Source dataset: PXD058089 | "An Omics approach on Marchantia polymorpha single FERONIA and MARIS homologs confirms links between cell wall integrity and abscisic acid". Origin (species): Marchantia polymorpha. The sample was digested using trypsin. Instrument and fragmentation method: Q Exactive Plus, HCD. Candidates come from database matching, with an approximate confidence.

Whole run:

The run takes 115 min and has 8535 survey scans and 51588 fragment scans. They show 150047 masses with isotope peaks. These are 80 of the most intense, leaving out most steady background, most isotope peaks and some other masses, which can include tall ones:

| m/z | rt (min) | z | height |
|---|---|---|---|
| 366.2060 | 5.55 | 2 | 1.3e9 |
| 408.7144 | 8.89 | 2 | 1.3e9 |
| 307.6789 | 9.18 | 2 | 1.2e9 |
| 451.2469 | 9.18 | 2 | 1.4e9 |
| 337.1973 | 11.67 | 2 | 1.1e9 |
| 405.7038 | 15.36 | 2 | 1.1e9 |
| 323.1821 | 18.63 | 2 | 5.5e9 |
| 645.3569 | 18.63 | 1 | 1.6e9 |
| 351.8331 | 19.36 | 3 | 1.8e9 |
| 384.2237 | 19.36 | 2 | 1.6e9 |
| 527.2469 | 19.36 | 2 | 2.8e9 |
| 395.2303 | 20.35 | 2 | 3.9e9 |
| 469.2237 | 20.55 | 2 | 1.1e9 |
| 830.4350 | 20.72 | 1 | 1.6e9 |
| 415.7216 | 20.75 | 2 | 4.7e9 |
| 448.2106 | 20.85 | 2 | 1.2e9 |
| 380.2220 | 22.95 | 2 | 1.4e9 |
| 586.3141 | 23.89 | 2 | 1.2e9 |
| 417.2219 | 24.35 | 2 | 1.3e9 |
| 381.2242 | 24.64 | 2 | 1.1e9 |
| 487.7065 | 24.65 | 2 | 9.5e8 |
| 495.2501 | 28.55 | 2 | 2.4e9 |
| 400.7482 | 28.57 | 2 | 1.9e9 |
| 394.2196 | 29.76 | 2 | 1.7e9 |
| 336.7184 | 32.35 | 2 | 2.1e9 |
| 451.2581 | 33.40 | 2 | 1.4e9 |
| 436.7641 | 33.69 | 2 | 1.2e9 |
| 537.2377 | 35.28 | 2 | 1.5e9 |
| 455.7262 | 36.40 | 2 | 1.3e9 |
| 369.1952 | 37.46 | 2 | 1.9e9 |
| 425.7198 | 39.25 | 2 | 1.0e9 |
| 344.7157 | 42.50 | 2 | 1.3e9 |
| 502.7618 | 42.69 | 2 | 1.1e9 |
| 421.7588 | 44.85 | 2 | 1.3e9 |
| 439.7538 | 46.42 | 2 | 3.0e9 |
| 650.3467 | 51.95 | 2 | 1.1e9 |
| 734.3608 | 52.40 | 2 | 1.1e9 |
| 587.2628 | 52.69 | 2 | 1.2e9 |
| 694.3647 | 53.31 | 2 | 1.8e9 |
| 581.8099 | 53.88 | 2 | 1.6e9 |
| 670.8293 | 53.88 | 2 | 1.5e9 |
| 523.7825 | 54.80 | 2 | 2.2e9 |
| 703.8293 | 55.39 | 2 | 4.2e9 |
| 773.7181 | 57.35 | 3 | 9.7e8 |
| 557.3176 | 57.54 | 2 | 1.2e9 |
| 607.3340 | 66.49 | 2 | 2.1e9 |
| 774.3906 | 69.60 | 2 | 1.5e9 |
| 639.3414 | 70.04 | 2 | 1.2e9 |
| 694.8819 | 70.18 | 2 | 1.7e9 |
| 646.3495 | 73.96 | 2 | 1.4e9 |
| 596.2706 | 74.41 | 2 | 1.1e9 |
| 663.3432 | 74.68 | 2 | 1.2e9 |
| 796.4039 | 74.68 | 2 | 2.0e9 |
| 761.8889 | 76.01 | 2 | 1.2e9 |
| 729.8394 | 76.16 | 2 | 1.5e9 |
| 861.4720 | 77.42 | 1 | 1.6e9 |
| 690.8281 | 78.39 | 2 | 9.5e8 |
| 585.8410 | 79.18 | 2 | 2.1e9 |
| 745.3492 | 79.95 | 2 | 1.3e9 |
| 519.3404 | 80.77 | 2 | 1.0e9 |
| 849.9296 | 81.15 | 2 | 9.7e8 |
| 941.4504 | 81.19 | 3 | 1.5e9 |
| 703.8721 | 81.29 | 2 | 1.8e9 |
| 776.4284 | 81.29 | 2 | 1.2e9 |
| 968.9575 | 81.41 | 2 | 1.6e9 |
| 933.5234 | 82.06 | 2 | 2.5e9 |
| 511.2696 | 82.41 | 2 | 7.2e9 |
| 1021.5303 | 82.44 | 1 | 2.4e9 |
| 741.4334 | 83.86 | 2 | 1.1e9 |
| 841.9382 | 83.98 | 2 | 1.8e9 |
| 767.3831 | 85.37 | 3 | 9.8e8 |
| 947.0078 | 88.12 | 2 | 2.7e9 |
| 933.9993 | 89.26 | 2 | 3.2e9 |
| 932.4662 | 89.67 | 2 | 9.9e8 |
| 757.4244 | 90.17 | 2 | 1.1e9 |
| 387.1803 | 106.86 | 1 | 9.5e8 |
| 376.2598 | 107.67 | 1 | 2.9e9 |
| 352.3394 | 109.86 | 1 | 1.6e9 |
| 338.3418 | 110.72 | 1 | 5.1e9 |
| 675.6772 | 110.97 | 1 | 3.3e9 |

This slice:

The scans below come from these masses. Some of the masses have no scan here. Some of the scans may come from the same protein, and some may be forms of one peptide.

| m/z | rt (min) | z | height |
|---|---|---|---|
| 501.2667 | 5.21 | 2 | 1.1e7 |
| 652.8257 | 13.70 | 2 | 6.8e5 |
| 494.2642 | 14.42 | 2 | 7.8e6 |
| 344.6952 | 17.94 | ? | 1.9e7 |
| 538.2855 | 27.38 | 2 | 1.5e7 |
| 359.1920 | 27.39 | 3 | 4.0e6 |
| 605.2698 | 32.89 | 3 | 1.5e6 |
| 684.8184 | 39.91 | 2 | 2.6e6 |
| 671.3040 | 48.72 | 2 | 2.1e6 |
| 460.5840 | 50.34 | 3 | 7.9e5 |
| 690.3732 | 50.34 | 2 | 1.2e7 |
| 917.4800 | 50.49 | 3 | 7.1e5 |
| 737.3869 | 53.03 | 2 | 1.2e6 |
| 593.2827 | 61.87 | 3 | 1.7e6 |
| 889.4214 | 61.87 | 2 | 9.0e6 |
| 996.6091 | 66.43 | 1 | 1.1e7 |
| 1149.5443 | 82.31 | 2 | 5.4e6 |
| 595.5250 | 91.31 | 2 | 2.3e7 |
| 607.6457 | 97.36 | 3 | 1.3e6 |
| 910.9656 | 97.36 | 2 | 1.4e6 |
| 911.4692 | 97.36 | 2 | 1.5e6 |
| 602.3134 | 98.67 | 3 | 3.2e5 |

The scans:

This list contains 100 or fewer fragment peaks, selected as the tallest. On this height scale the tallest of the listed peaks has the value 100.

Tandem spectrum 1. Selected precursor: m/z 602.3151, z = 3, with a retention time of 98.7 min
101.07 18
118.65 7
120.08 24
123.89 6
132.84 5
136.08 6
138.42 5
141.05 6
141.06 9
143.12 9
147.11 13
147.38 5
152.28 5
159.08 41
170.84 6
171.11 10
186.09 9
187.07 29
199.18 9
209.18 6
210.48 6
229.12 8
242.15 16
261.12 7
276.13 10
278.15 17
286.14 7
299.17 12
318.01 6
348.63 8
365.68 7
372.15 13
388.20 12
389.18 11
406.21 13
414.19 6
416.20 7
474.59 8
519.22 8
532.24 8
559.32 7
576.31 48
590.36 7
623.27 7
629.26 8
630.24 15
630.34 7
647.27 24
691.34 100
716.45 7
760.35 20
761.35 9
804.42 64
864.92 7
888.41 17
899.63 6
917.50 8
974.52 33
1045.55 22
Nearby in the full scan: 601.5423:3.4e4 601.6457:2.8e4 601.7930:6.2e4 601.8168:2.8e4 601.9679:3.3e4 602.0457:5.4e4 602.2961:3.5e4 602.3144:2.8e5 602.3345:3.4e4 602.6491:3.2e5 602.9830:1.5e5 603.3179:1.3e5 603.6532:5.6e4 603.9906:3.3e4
Marked peaks: 147.11 y1 +K; 278.15 y2 +M; 406.21 y3 +Q; 576.31 y5 +GL; 691.34 y6 +D; 804.42 y7 +L; 917.50 y8 +L; 974.52 y9 +G; 187.07 b2 +DA; 372.15 b4 +GQ; 519.22 b5 +F; 647.27 b7 +GA; 760.35 b8 +I; 888.41 b10 +AG; 388.20 y3-H2O; 389.18 y3-NH3; 629.26 b7-H2O; 630.24 b7-NH3; 159.08 a2; 143.12 internal GL-CO; 171.11 internal GL; 186.09 internal GQ; 229.12 internal LD; 242.15 internal LQ; 276.13 internal QF; 286.14 internal LDG; 299.17 internal GLQ; 414.19 internal DGLQ; 101.07 imm Q; 120.08 imm F
Candidate: DAGQFGAIAGLLDGLQMK [firm, 99%]
Protein: FAS1 domain-containing protein (Mp_1g16270, A0AAF6AQS1)

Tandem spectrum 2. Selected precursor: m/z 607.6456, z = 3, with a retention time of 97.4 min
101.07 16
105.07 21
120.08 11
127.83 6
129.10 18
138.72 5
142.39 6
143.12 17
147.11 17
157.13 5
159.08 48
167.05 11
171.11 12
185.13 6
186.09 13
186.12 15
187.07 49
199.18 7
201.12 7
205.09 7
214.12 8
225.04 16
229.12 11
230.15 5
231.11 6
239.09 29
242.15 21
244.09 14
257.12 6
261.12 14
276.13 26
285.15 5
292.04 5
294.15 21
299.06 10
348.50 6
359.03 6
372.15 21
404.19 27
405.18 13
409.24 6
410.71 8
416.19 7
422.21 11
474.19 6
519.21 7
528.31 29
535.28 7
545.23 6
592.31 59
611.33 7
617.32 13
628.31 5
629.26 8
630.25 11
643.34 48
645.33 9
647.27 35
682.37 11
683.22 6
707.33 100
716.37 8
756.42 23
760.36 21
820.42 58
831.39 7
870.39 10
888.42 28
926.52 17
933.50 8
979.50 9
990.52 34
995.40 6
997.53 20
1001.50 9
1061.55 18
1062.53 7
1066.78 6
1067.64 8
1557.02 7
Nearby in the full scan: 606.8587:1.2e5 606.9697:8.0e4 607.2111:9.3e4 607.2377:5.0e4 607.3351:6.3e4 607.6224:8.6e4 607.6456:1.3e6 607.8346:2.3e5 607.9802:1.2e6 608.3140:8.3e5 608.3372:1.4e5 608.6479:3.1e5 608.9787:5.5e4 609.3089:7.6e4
Compared with scan 1, this peptide measures about 15.99 Da heavier. Shared peaks include that scan's b2, b4, b5, b7, b8, b10 and y1. Moved by the same mass: scan 1's y2 to 294.15, y3 to 422.21, y5 to 592.31, y6 to 707.33, y7 to 820.42.
Marked peaks: 147.11 y1 +K; 294.15 y2 +M[+15.9949]; 422.21 y3 +Q; 535.28 y4 +L; 592.31 y5 +G; 707.33 y6 +D; 820.42 y7 +L; 410.71 y7(2+); 933.50 y8 +L; 990.52 y9 +G; 1061.55 y10 +A; 187.07 b2 +DA; 244.09 b3 +G; 372.15 b4 +Q; 519.21 b5 +F; 647.27 b7 +GA; 760.36 b8 +I; 831.39 b9 +A; 888.42 b10 +G; 1001.50 b11 +L; 129.10 y1-H2O; 230.15 y2-CH4SO; 404.19 y3-H2O; 405.18 y3-NH3; 528.31 y5-CH4SO; 756.42 y7-CH4SO; 926.52 y9-CH4SO; 643.34 y13-NH3(2+); 629.26 b7-H2O; 630.25 b7-NH3; 159.08 a2; 143.12 internal GL-CO; 157.13 internal AI-CO; 171.11 internal GL; 185.13 internal AI; 186.09 internal GQ; 201.12 internal LD-CO; 205.09 internal FG; 229.12 internal LD; 242.15 internal LQ; 257.12 internal AGQ; 276.13 internal QF; 101.07 imm Q; 120.08 imm F
Candidate: DAGQFGAIAGLLDGLQM[+15.9949]K [firm, 99%]
Protein: FAS1 domain-containing protein (Mp_1g16270, A0AAF6AQS1)

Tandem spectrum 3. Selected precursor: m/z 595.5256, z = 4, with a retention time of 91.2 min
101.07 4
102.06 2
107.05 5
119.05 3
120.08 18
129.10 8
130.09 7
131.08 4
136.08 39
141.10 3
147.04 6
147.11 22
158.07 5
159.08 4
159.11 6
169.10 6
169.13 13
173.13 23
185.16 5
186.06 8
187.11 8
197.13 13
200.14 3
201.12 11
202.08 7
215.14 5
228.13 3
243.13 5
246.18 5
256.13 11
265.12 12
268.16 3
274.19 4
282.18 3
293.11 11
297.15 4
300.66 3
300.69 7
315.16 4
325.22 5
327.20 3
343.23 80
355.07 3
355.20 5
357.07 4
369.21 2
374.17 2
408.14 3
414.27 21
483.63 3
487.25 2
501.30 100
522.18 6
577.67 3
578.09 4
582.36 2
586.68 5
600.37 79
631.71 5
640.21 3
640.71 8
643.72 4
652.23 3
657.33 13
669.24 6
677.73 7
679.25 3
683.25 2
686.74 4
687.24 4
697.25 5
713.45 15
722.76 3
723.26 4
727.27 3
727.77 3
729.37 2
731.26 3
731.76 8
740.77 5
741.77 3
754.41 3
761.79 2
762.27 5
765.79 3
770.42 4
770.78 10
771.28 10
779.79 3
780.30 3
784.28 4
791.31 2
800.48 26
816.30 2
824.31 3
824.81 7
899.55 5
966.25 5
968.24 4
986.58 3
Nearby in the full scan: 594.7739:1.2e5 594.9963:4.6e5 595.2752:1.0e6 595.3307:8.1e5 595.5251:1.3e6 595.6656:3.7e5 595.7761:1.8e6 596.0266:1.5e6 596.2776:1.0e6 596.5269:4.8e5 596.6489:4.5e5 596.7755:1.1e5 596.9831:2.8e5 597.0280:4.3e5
Marked peaks: no assignments
Candidate: unassigned

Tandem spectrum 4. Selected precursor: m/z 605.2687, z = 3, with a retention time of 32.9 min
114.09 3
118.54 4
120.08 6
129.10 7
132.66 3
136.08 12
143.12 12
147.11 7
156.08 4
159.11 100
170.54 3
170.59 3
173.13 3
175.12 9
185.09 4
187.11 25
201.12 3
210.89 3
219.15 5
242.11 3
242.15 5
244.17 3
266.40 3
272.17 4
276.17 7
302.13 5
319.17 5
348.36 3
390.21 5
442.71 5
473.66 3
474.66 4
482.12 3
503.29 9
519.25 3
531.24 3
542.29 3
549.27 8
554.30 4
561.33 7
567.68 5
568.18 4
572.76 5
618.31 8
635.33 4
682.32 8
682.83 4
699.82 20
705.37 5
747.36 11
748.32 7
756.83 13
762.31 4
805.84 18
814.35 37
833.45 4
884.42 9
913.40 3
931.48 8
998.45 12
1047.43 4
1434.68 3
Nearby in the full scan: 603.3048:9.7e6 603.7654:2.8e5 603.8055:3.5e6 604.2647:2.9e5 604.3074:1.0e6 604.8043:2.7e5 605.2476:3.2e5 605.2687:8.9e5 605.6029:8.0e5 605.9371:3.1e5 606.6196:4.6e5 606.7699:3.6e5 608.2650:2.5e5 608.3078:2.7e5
Marked peaks: 175.12 y1 +R; 319.17 y3 +GS; 390.21 y4 +A; 503.29 y5 +L; 618.31 y6 +D; 747.36 y7 +E; 884.42 y8 +H; 442.71 y8(2+); 998.45 y9 +N; 549.27 y10(2+) +V; 699.82 y13(2+) +GED; 756.83 y14(2+) +N; 814.35 y15(2+) +D; 187.11 b2 +SV; 302.13 b3 +D; 748.32 b14(2+); 805.84 y15-NH3(2+); 159.11 a2; 242.15 internal LAG
Candidate: SVDNGEDVNHEDLAGSR [firm, 99%]
Protein: Transmembrane protein (AXG93_786s1250, A0A176WKQ1)

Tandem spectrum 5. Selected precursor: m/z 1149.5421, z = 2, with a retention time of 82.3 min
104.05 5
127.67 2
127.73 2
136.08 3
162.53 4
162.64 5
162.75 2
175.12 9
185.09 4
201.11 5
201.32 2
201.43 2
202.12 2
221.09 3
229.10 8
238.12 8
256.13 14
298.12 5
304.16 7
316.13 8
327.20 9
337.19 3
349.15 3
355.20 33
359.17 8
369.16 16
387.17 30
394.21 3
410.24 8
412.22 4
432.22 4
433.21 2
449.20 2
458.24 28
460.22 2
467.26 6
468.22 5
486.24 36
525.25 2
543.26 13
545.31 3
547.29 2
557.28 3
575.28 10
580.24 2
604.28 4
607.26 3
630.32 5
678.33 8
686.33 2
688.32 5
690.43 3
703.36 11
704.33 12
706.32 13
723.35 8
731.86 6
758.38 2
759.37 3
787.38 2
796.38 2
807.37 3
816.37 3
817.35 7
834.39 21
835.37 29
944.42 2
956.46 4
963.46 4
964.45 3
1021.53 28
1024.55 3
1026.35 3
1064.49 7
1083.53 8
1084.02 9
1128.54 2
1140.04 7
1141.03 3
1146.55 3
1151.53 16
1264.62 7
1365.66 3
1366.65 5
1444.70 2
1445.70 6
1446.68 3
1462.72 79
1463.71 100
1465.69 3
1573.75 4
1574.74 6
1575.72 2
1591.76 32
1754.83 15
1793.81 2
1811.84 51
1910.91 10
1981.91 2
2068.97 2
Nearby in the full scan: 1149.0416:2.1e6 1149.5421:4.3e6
Marked peaks: no assignments
Candidate: no confident match

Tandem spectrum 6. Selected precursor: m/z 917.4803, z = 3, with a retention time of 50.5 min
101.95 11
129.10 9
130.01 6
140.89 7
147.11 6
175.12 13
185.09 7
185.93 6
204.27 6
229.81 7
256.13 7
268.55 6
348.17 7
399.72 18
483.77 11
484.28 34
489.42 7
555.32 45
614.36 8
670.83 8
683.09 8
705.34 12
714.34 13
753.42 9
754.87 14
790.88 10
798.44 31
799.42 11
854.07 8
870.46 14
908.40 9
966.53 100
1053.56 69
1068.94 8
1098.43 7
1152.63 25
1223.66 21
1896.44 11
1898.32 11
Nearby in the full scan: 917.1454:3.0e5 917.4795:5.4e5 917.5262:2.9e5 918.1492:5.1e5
Marked peaks: 175.12 y1 +R; 614.36 y6; 798.44 y8 +PS; 399.72 y8(2+); 966.53 y10 +PA; 483.77 y10(2+); 1053.56 y11 +S; 1152.63 y12 +V; 1223.66 y13 +A; 484.28 b6; 555.32 b7 +A; 753.42 b9 +PT; 670.83 b15(2+); 714.34 b16(2+) +S; 705.34 b16-H2O(2+); 754.87 b17-H2O(2+); 790.88 b18-NH3(2+); 185.09 internal SP; 256.13 internal SPA
Candidate: KAAAAAAPTSASNNNSVAVSPAPSPAATVR via the M+1 peak [good, 90%]
Protein: MalT-like TPR region domain-containing protein (AXG93_4295s1260, A0A176WC15)

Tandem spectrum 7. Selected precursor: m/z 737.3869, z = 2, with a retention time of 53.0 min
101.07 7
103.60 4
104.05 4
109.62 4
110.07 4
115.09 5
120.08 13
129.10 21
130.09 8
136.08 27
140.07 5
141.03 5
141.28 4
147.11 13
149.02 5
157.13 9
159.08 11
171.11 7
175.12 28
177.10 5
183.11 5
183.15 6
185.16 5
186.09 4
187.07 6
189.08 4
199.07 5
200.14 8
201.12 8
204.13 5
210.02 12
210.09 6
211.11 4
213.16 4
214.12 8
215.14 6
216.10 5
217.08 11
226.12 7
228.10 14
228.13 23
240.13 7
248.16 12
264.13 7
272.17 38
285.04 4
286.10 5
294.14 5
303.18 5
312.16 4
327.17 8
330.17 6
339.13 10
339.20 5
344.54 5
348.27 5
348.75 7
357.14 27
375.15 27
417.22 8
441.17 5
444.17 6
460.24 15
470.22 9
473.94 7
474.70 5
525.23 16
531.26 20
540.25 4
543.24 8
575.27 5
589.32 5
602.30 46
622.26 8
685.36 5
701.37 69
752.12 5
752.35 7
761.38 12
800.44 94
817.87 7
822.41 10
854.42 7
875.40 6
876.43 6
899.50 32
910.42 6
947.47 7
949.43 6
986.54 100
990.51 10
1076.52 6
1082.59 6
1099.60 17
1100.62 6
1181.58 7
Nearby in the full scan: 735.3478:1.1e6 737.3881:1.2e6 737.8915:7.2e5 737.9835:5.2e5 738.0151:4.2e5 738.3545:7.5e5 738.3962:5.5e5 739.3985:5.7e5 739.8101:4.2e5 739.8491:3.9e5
Marked peaks: 175.12 y1 +R; 417.22 y4 +GNA; 531.26 y5 +N; 602.30 y6 +A; 701.37 y7 +V; 800.44 y8 +V; 899.50 y9 +V; 986.54 y10 +S; 159.08 b2 +AS; 375.15 b4 +SE; 575.27 b6 +IS; 1082.59 y11-NH3; 228.10 b3-H2O; 357.14 b4-H2O; 470.22 b5-H2O; 171.11 internal VA; 183.11 internal IS-H2O; 186.09 internal AN; 189.08 internal SE-CO; 199.07 internal SE-H2O; 201.12 internal IS; 217.08 internal SE; 312.16 internal SEI-H2O; 330.17 internal SEI
Candidate: ASSEISVVVANGNAR [firm, 99%]
Protein: MalT-like TPR region domain-containing protein (AXG93_4295s1260, A0A176WC15)

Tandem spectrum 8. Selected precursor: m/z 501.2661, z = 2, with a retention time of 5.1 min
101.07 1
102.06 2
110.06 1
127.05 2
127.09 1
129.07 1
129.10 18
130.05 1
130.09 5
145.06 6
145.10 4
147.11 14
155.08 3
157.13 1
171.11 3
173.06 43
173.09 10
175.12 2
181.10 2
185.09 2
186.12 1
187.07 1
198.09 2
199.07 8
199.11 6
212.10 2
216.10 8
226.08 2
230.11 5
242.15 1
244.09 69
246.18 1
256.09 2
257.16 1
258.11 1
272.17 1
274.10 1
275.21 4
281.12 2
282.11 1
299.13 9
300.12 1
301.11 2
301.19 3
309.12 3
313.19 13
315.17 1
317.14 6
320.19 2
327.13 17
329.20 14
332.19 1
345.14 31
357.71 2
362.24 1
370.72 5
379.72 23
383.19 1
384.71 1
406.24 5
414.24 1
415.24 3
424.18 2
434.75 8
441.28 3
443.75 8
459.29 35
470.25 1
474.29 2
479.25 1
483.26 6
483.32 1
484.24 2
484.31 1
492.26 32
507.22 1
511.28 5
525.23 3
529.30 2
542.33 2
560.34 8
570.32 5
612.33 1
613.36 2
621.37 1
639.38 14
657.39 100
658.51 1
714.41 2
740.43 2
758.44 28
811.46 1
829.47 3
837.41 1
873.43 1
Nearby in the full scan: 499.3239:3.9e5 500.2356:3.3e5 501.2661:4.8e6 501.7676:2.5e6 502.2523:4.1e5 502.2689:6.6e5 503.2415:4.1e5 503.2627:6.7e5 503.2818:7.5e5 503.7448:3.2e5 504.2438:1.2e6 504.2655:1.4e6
Marked peaks: 147.11 y1 +K; 275.21 y2 +K; 362.24 y3 +S; 459.29 y4 +P; 560.34 y5 +T; 657.39 y6 +P; 329.20 y6(2+); 758.44 y7 +T; 379.72 y7(2+); 829.47 y8 +A; 415.24 y8(2+); 443.75 y9(2+) +G; 173.06 b2 +DG; 244.09 b3 +A; 345.14 b4 +T; 129.10 y1-H2O; 130.09 y1-NH3; 441.28 y4-H2O; 542.33 y5-H2O; 639.38 y6-H2O; 320.19 y6-H2O(2+); 740.43 y7-H2O; 370.72 y7-H2O(2+); 811.46 y8-H2O; 406.24 y8-H2O(2+); 434.75 y9-H2O(2+); 226.08 b3-H2O; 327.13 b4-H2O; 424.18 b5-H2O; 525.23 b6-H2O; 837.41 b9-H2O; 145.06 a2; 216.10 a3; 317.14 a4; 492.26 precursor-H2O(2+); 101.07 internal GA-CO; 129.07 internal GA; 145.10 internal AT-CO; 155.08 internal AT-H2O; 171.11 internal TP-CO; 173.09 internal AT; 181.10 internal TP-H2O; 185.09 internal PS; 199.11 internal TP; 212.10 internal GAT-H2O; 230.11 internal GAT; 313.19 internal PSK; 383.19 internal PTPS; 414.24 internal TPSK; 511.28 internal PTPSK
Candidate: DGATPTPSKK [firm, 99%]
Protein: MalT-like TPR region domain-containing protein (AXG93_4295s1260, A0A176WC15)

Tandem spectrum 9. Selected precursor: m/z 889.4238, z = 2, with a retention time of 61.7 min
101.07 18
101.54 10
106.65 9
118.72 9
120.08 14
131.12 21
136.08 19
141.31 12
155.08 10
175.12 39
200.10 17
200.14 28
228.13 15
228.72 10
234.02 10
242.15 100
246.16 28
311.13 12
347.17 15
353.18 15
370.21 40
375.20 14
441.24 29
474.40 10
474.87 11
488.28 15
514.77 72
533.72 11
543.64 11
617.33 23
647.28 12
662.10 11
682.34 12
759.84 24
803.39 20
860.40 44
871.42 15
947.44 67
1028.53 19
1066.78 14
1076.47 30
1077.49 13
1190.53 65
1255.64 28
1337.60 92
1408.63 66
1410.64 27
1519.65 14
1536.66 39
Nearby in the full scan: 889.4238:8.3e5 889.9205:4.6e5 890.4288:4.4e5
Marked peaks: 175.12 y1 +R; 246.16 y2 +A; 375.20 y3 +E; 488.28 y4 +L; 617.33 y5 +E; 803.39 y7 +AD; 860.40 y8 +G; 947.44 y9 +S; 1076.47 y10 +E; 1190.53 y11 +N; 1337.60 y12 +F; 1408.63 y13 +A; 242.15 b2 +LQ; 370.21 b3 +Q; 441.24 b4 +A; 1519.65 y14-NH3; 759.84 y14-H2O(2+); 353.18 b3-NH3; 200.10 internal QA; 347.17 internal QAF; 101.07 imm Q; 120.08 imm F
Candidate: LQQAFNESGADELEAR [firm, 99%]
Protein: Maltose/galactoside acetyltransferase domain-containing protein (Mp_4g19800, A0AAF6BBR1)

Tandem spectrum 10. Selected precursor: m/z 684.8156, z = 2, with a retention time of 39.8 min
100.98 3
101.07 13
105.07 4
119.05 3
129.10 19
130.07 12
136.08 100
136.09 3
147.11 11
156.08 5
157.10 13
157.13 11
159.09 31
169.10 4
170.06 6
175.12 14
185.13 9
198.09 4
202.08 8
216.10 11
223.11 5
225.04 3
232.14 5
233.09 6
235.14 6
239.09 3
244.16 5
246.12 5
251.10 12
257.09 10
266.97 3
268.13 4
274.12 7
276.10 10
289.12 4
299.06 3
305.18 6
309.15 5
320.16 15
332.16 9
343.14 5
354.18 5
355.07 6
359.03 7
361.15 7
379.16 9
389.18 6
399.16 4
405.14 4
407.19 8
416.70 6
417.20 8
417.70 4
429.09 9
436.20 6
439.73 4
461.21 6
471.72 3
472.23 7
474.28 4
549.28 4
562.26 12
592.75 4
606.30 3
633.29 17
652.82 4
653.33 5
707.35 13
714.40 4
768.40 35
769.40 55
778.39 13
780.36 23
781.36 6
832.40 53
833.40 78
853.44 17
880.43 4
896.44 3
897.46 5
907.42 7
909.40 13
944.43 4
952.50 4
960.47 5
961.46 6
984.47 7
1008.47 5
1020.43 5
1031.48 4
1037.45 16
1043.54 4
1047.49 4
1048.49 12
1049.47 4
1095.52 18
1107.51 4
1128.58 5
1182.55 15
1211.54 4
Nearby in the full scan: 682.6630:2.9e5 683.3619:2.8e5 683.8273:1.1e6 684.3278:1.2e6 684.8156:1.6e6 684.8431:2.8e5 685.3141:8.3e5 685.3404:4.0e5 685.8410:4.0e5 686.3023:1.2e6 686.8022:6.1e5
Marked peaks: 147.11 y1 +K; 436.20 y4 +SSD; 549.28 y5 +I; 707.35 y7 +GT; 354.18 y7(2+); 778.39 y8 +A; 907.42 y9 +E; 1008.47 y10 +T; 1095.52 y11 +S; 1182.55 y12 +S; 274.12 b2 +WS; 361.15 b3 +S; 129.10 y1-H2O; 343.14 b3-H2O; 246.12 a2; 159.09 imm W
Candidate: WSSTEAGTISSDK [firm, 99%]
Protein: Uncharacterized protein (AXG93_492s1120, A0A176W5Y7)
Likely interfering peptide: GVYSQPENIM[+15.9949]GR [z=2] - 157.10 b2; 175.12 y1; 232.14 y2; 320.16 b3; 407.19 b4; 606.30 y5; 832.40 y7; 1047.49 y9

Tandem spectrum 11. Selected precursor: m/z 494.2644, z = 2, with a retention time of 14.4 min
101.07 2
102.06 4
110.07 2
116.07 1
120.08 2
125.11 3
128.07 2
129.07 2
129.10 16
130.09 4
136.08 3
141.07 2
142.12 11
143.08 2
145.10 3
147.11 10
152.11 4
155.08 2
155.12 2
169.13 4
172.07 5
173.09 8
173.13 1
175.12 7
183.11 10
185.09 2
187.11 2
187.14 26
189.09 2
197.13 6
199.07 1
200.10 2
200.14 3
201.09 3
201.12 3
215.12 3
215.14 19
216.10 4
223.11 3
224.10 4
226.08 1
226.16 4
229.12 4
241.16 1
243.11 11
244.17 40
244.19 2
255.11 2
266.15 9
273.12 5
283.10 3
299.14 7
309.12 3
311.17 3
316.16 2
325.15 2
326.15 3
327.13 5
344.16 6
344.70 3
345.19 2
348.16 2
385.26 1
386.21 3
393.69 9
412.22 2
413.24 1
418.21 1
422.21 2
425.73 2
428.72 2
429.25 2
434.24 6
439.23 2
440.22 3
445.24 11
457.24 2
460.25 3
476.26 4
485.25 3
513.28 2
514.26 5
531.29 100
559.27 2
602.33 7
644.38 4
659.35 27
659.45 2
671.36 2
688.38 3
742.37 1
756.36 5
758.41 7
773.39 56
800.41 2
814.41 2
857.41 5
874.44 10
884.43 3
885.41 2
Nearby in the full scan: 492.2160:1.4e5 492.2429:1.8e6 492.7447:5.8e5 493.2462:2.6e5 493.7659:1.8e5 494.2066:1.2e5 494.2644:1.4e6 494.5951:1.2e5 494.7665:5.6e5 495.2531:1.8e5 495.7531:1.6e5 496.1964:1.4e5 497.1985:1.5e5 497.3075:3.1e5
Marked peaks: 175.12 y1 +R; 434.24 y4 +GTT; 531.29 y5 +P; 266.15 y5(2+); 602.33 y6 +A; 659.35 y7 +G; 773.39 y8 +N; 874.44 y9 +T; 215.14 b2 +LT; 386.21 b4 +NG; 457.24 b5 +A; 513.28 y5-H2O; 514.26 y5-NH3; 756.36 y8-NH3; 857.41 y9-NH3; 428.72 y9-H2O(2+); 197.13 b2-H2O; 311.17 b3-H2O; 439.23 b5-H2O; 440.22 b5-NH3; 187.14 a2; 429.25 a5; 485.25 precursor-H2O(2+); 101.07 internal GA-CO; 129.07 internal GA; 155.08 internal PG; 172.07 internal NG; 216.10 internal TN; 243.11 internal NGA; 255.11 internal TNG-H2O; 273.12 internal TNG; 344.16 internal TNGA
Candidate: LTNGAPGTTR [firm, 99%]
Protein: Guanylate kinase 1 (AXG93_4697s1230, A0A176VRJ8)

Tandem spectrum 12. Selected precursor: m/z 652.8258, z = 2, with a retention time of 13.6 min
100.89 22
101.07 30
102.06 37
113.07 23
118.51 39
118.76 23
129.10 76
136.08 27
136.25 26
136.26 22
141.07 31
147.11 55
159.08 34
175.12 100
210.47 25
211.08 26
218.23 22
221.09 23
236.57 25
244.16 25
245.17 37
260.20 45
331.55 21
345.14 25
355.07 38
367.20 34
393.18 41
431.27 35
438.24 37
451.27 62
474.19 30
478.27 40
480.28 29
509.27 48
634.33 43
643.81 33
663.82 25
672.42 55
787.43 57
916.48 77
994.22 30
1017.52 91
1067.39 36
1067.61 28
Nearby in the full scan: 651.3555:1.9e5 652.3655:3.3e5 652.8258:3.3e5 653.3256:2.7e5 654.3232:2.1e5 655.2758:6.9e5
Marked peaks: 175.12 y1 +R; 431.27 y3 +QK; 672.42 y5 +QI; 916.48 y7 +ED; 509.27 y8(2+) +T; 159.08 b2 +GT; 141.07 b2-H2O; 101.07 imm Q; 102.06 imm E
Candidate: GTETEDQIQKR [firm, 98%]
Protein: Guanylate kinase 1 (AXG93_4697s1230, A0A176VRJ8)

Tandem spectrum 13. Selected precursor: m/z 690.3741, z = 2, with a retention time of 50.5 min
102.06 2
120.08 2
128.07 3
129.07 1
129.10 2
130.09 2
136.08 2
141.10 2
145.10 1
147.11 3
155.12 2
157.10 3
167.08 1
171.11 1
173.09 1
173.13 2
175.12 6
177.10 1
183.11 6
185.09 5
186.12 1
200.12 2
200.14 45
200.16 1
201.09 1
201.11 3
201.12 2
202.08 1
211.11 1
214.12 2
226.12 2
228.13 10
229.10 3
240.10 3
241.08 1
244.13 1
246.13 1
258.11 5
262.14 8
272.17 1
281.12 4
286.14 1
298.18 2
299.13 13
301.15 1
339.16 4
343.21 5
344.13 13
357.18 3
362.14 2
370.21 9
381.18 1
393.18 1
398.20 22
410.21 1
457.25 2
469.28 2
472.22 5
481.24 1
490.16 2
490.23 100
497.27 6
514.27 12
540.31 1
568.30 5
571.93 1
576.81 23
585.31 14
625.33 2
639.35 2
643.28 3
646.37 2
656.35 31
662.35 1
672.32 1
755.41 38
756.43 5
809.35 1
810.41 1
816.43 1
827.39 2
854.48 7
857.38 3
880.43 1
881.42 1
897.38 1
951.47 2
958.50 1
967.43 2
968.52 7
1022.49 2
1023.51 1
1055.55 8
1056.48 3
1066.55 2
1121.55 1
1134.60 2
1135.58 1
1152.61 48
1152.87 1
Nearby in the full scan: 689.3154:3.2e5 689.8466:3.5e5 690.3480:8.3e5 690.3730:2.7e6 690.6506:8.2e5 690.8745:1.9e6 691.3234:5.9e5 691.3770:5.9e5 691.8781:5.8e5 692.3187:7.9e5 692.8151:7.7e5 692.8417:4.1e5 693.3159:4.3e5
Marked peaks: 175.12 y1 +R; 343.21 y3 +PA; 457.25 y4 +N; 514.27 y5 +G; 585.31 y6 +A; 656.35 y7 +A; 755.41 y8 +V; 854.48 y9 +V; 968.52 y10 +N; 1055.55 y11 +S; 1152.61 y12 +P; 576.81 y12(2+); 228.13 b2 +NI; 625.33 b6; 1134.60 b12; 1135.58 y12-NH3; 211.11 b2-NH3; 200.14 a2; 129.07 internal AG; 157.10 internal PS-CO; 167.08 internal PS-H2O; 171.11 internal VA; 185.09 internal PS; 186.12 internal NV-CO; 202.08 internal SN; 214.12 internal NV; 281.12 internal PSN-H2O; 298.18 internal IPS; 299.13 internal PSN; 301.15 internal SNV; 398.20 internal PSNV; 497.27 internal PSNVV; 568.30 internal PSNVVA
Candidate: NIPSNVVAAGNPAR [firm, 99%]
Protein: Maltose/galactoside acetyltransferase domain-containing protein (Mp_4g19800, A0AAF6BBR1)

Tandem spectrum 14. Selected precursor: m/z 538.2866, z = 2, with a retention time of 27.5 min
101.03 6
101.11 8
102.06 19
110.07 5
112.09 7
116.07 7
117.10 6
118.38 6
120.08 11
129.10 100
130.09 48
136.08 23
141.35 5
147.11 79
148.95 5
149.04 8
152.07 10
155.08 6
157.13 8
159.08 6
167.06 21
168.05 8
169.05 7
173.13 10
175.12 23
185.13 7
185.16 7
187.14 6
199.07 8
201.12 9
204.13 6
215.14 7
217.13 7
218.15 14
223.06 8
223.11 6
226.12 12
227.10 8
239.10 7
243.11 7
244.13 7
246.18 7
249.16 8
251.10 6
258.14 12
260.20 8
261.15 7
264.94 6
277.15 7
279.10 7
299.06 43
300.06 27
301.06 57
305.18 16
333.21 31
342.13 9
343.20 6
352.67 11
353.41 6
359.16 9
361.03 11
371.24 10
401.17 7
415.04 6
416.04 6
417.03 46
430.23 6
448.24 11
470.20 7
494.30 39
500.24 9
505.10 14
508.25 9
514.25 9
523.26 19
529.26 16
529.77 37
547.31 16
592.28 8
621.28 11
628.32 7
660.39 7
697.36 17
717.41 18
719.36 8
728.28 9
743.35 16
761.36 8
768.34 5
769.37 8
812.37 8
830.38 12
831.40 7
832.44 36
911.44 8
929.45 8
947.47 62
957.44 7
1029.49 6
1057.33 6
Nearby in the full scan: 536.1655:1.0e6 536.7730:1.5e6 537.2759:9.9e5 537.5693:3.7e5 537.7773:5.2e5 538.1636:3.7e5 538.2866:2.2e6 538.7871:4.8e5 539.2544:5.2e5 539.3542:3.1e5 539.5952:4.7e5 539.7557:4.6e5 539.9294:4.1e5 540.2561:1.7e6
Marked peaks: 147.11 y1 +K; 246.18 y2 +V; 333.21 y3 +S; 448.24 y4 +D; 547.31 y5 +V; 660.39 y6 +I; 717.41 y7 +G; 832.44 y8 +D; 947.47 y9 +D; 244.13 b2 +KD; 359.16 b3 +D; 529.26 b5 +GI; 628.32 b6 +V; 743.35 b7 +D; 830.38 b8 +S; 929.45 b9 +V; 129.10 y1-H2O; 130.09 y1-NH3; 430.23 y4-H2O; 226.12 b2-H2O; 227.10 b2-NH3; 342.13 b3-NH3; 812.37 b8-H2O; 911.44 b9-H2O; 101.11 a1; 529.77 precursor-NH3(2+); 401.17 internal DDGI
Candidate: KDDGIVDSVK [firm, 99%]
Protein: Uncharacterized protein (AXG93_638s1150, A0A176W523)

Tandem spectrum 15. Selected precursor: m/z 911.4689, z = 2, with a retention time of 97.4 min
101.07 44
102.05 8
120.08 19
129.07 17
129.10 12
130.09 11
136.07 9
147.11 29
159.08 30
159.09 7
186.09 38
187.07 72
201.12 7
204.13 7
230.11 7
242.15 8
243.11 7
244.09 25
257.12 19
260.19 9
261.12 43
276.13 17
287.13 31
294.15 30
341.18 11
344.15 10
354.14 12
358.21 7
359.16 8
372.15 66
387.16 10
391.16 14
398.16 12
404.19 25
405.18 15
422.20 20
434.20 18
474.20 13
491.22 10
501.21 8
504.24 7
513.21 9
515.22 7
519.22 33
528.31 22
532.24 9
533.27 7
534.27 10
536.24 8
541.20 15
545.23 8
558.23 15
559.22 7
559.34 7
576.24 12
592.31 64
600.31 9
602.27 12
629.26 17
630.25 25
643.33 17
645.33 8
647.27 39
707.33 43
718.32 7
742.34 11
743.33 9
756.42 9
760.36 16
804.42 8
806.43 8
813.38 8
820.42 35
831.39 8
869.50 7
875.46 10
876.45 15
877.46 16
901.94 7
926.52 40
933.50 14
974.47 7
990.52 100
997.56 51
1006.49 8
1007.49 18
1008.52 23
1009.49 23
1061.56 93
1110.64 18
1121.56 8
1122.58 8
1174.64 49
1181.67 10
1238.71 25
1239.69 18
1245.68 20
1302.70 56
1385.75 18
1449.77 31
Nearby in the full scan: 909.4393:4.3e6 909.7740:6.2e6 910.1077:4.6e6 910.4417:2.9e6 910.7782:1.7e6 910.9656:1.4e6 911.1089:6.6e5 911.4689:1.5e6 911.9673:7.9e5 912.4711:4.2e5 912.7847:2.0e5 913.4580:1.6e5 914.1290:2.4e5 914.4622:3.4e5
Marked peaks: 147.11 y1 +K; 294.15 y2 +M[+15.9949]; 422.20 y3 +Q; 592.31 y5 +GL; 707.33 y6 +D; 820.42 y7 +L; 933.50 y8 +L; 990.52 y9 +G; 1061.56 y10 +A; 1174.64 y11 +I; 1245.68 y12 +A; 1302.70 y13 +G; 1449.77 y14 +F; 187.07 b2 +DA; 244.09 b3 +G; 372.15 b4 +Q; 519.22 b5 +F; 576.24 b6 +G; 647.27 b7 +A; 760.36 b8 +I; 831.39 b9 +A; 129.10 y1-H2O; 130.09 y1-NH3; 276.13 y2-H2O; 358.21 y3-CH4SO; 404.19 y3-H2O; 405.18 y3-NH3; 528.31 y5-CH4SO; 643.33 y6-CH4SO; 756.42 y7-CH4SO; 926.52 y9-CH4SO; 997.56 y10-CH4SO; 1110.64 y11-CH4SO; 354.14 b4-H2O; 501.21 b5-H2O; 558.23 b6-H2O; 559.22 b6-NH3; 629.26 b7-H2O; 630.25 b7-NH3; 742.34 b8-H2O; 743.33 b8-NH3; 813.38 b9-H2O; 159.08 a2; 344.15 a4; 491.22 a5; 129.07 internal AG; 186.09 internal GQ; 242.15 internal LQ; 257.12 internal AGQ; 101.07 imm Q; 120.08 imm F
Candidate: DAGQFGAIAGLLDGLQM[+15.9949]K via the M+1 peak [firm, 99%]
Protein: FAS1 domain-containing protein (Mp_1g16270, A0AAF6AQS1)

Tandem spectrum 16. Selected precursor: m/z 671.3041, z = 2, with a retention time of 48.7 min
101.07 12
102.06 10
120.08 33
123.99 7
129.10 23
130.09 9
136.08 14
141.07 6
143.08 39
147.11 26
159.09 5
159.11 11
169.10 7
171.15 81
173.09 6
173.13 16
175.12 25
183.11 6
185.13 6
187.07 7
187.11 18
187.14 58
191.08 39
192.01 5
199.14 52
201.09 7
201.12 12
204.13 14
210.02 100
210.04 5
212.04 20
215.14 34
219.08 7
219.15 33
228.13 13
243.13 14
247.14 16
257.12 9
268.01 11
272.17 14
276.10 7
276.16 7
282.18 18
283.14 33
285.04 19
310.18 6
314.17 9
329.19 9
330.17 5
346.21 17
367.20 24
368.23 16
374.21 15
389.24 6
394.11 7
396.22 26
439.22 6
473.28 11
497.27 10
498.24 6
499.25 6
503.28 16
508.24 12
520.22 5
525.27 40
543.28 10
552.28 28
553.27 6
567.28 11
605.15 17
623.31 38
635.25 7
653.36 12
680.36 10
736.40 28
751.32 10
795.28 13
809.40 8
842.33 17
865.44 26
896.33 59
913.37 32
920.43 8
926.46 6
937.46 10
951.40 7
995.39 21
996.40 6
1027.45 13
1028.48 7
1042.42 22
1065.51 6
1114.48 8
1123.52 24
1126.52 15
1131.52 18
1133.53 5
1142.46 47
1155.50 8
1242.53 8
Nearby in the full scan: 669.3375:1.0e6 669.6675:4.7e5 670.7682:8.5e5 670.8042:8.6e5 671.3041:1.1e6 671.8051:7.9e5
Marked peaks: 147.11 y1 +K; 310.18 y2 +Y; 439.22 y3 +E; 567.28 y4 +Q; 680.36 y5 +L; 809.40 y6 +E; 937.46 y7 +Q; 1123.52 y9 +GE; 219.08 b2 +SM; 276.10 b3 +G; 129.10 y1-H2O; 130.09 y1-NH3; 920.43 y7-NH3; 191.08 a2; 101.07 imm Q; 102.06 imm E; 136.08 imm Y
Candidate: SMGEQELQEYK [good, 90%]
Protein: Phospholipid-transporting ATPase (AXG93_2931s1520, A0A176VVT2)
Likely interfering peptide: VVFVTC[+57.0215]DDEEK [z=2] - 199.14 b2; 276.16 y2; 346.21 b3; 635.25 y5; 795.28 y6; 896.33 y7; 1142.46 y9

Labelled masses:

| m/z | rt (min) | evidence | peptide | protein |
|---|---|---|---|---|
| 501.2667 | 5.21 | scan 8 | DGATPTPSKK | MalT-like TPR region domain-containing protein (A0A176WC15) |
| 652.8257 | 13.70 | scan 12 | GTETEDQIQKR | Guanylate kinase 1 (A0A176VRJ8) |
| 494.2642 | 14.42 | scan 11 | LTNGAPGTTR | Guanylate kinase 1 (A0A176VRJ8) |
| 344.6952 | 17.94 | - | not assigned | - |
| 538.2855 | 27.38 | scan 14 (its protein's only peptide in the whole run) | KDDGIVDSVK | Uncharacterized protein (A0A176W523) (rests on one peptide) |
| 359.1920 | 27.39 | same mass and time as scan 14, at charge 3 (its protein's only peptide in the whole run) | KDDGIVDSVK | Uncharacterized protein (A0A176W523) (rests on one peptide) |
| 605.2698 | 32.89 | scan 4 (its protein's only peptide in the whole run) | SVDNGEDVNHEDLAGSR | Transmembrane protein (A0A176WKQ1) (rests on one peptide) |
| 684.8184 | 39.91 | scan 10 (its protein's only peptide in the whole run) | WSSTEAGTISSDK | Uncharacterized protein (A0A176W5Y7) (rests on one peptide) |
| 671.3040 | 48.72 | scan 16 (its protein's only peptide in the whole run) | SMGEQELQEYK | Phospholipid-transporting ATPase (A0A176VVT2) (rests on one peptide) |
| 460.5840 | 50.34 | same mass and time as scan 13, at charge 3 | NIPSNVVAAGNPAR | Maltose/galactoside acetyltransferase domain-containing protein (A0AAF6BBR1) |
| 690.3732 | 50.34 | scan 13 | NIPSNVVAAGNPAR | Maltose/galactoside acetyltransferase domain-containing protein (A0AAF6BBR1) |
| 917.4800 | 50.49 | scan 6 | KAAAAAAPTSASNNNSVAVSPAPSPAATVR via the M+1 peak | MalT-like TPR region domain-containing protein (A0A176WC15) |
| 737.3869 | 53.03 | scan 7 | ASSEISVVVANGNAR | MalT-like TPR region domain-containing protein (A0A176WC15) |
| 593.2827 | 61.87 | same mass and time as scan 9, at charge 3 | LQQAFNESGADELEAR | Maltose/galactoside acetyltransferase domain-containing protein (A0AAF6BBR1) |
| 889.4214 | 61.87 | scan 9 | LQQAFNESGADELEAR | Maltose/galactoside acetyltransferase domain-containing protein (A0AAF6BBR1) |
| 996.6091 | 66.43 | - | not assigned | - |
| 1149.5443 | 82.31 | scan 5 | not assigned | - |
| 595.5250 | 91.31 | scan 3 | not assigned | - |
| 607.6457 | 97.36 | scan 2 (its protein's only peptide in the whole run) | DAGQFGAIAGLLDGLQM[+15.9949]K | FAS1 domain-containing protein (A0AAF6AQS1) (rests on one peptide) |
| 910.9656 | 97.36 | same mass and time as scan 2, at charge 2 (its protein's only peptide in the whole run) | DAGQFGAIAGLLDGLQM[+15.9949]K | FAS1 domain-containing protein (A0AAF6AQS1) (rests on one peptide) |
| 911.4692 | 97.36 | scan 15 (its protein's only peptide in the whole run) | DAGQFGAIAGLLDGLQM[+15.9949]K via the M+1 peak | FAS1 domain-containing protein (A0AAF6AQS1) (rests on one peptide) |
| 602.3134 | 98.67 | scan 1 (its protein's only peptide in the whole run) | DAGQFGAIAGLLDGLQMK | FAS1 domain-containing protein (A0AAF6AQS1) (rests on one peptide) |

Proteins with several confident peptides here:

- Scans 6, 7 and 8: 3 peptides of MalT-like TPR region domain-containing protein (AXG93_4295s1260, A0A176WC15). These scans cover residues 32-76 and 111-120 of its 668 residues.
- Scans 9 and 13: 2 peptides of Maltose/galactoside acetyltransferase domain-containing protein (Mp_4g19800, A0AAF6BBR1). These scans cover residues 32-47 and 167-180 of its 191 residues.
- Scans 11 and 12: 2 peptides of Guanylate kinase 1 (AXG93_4697s1230, A0A176VRJ8). These scans cover residues 409-419 and 514-523 of its 586 residues.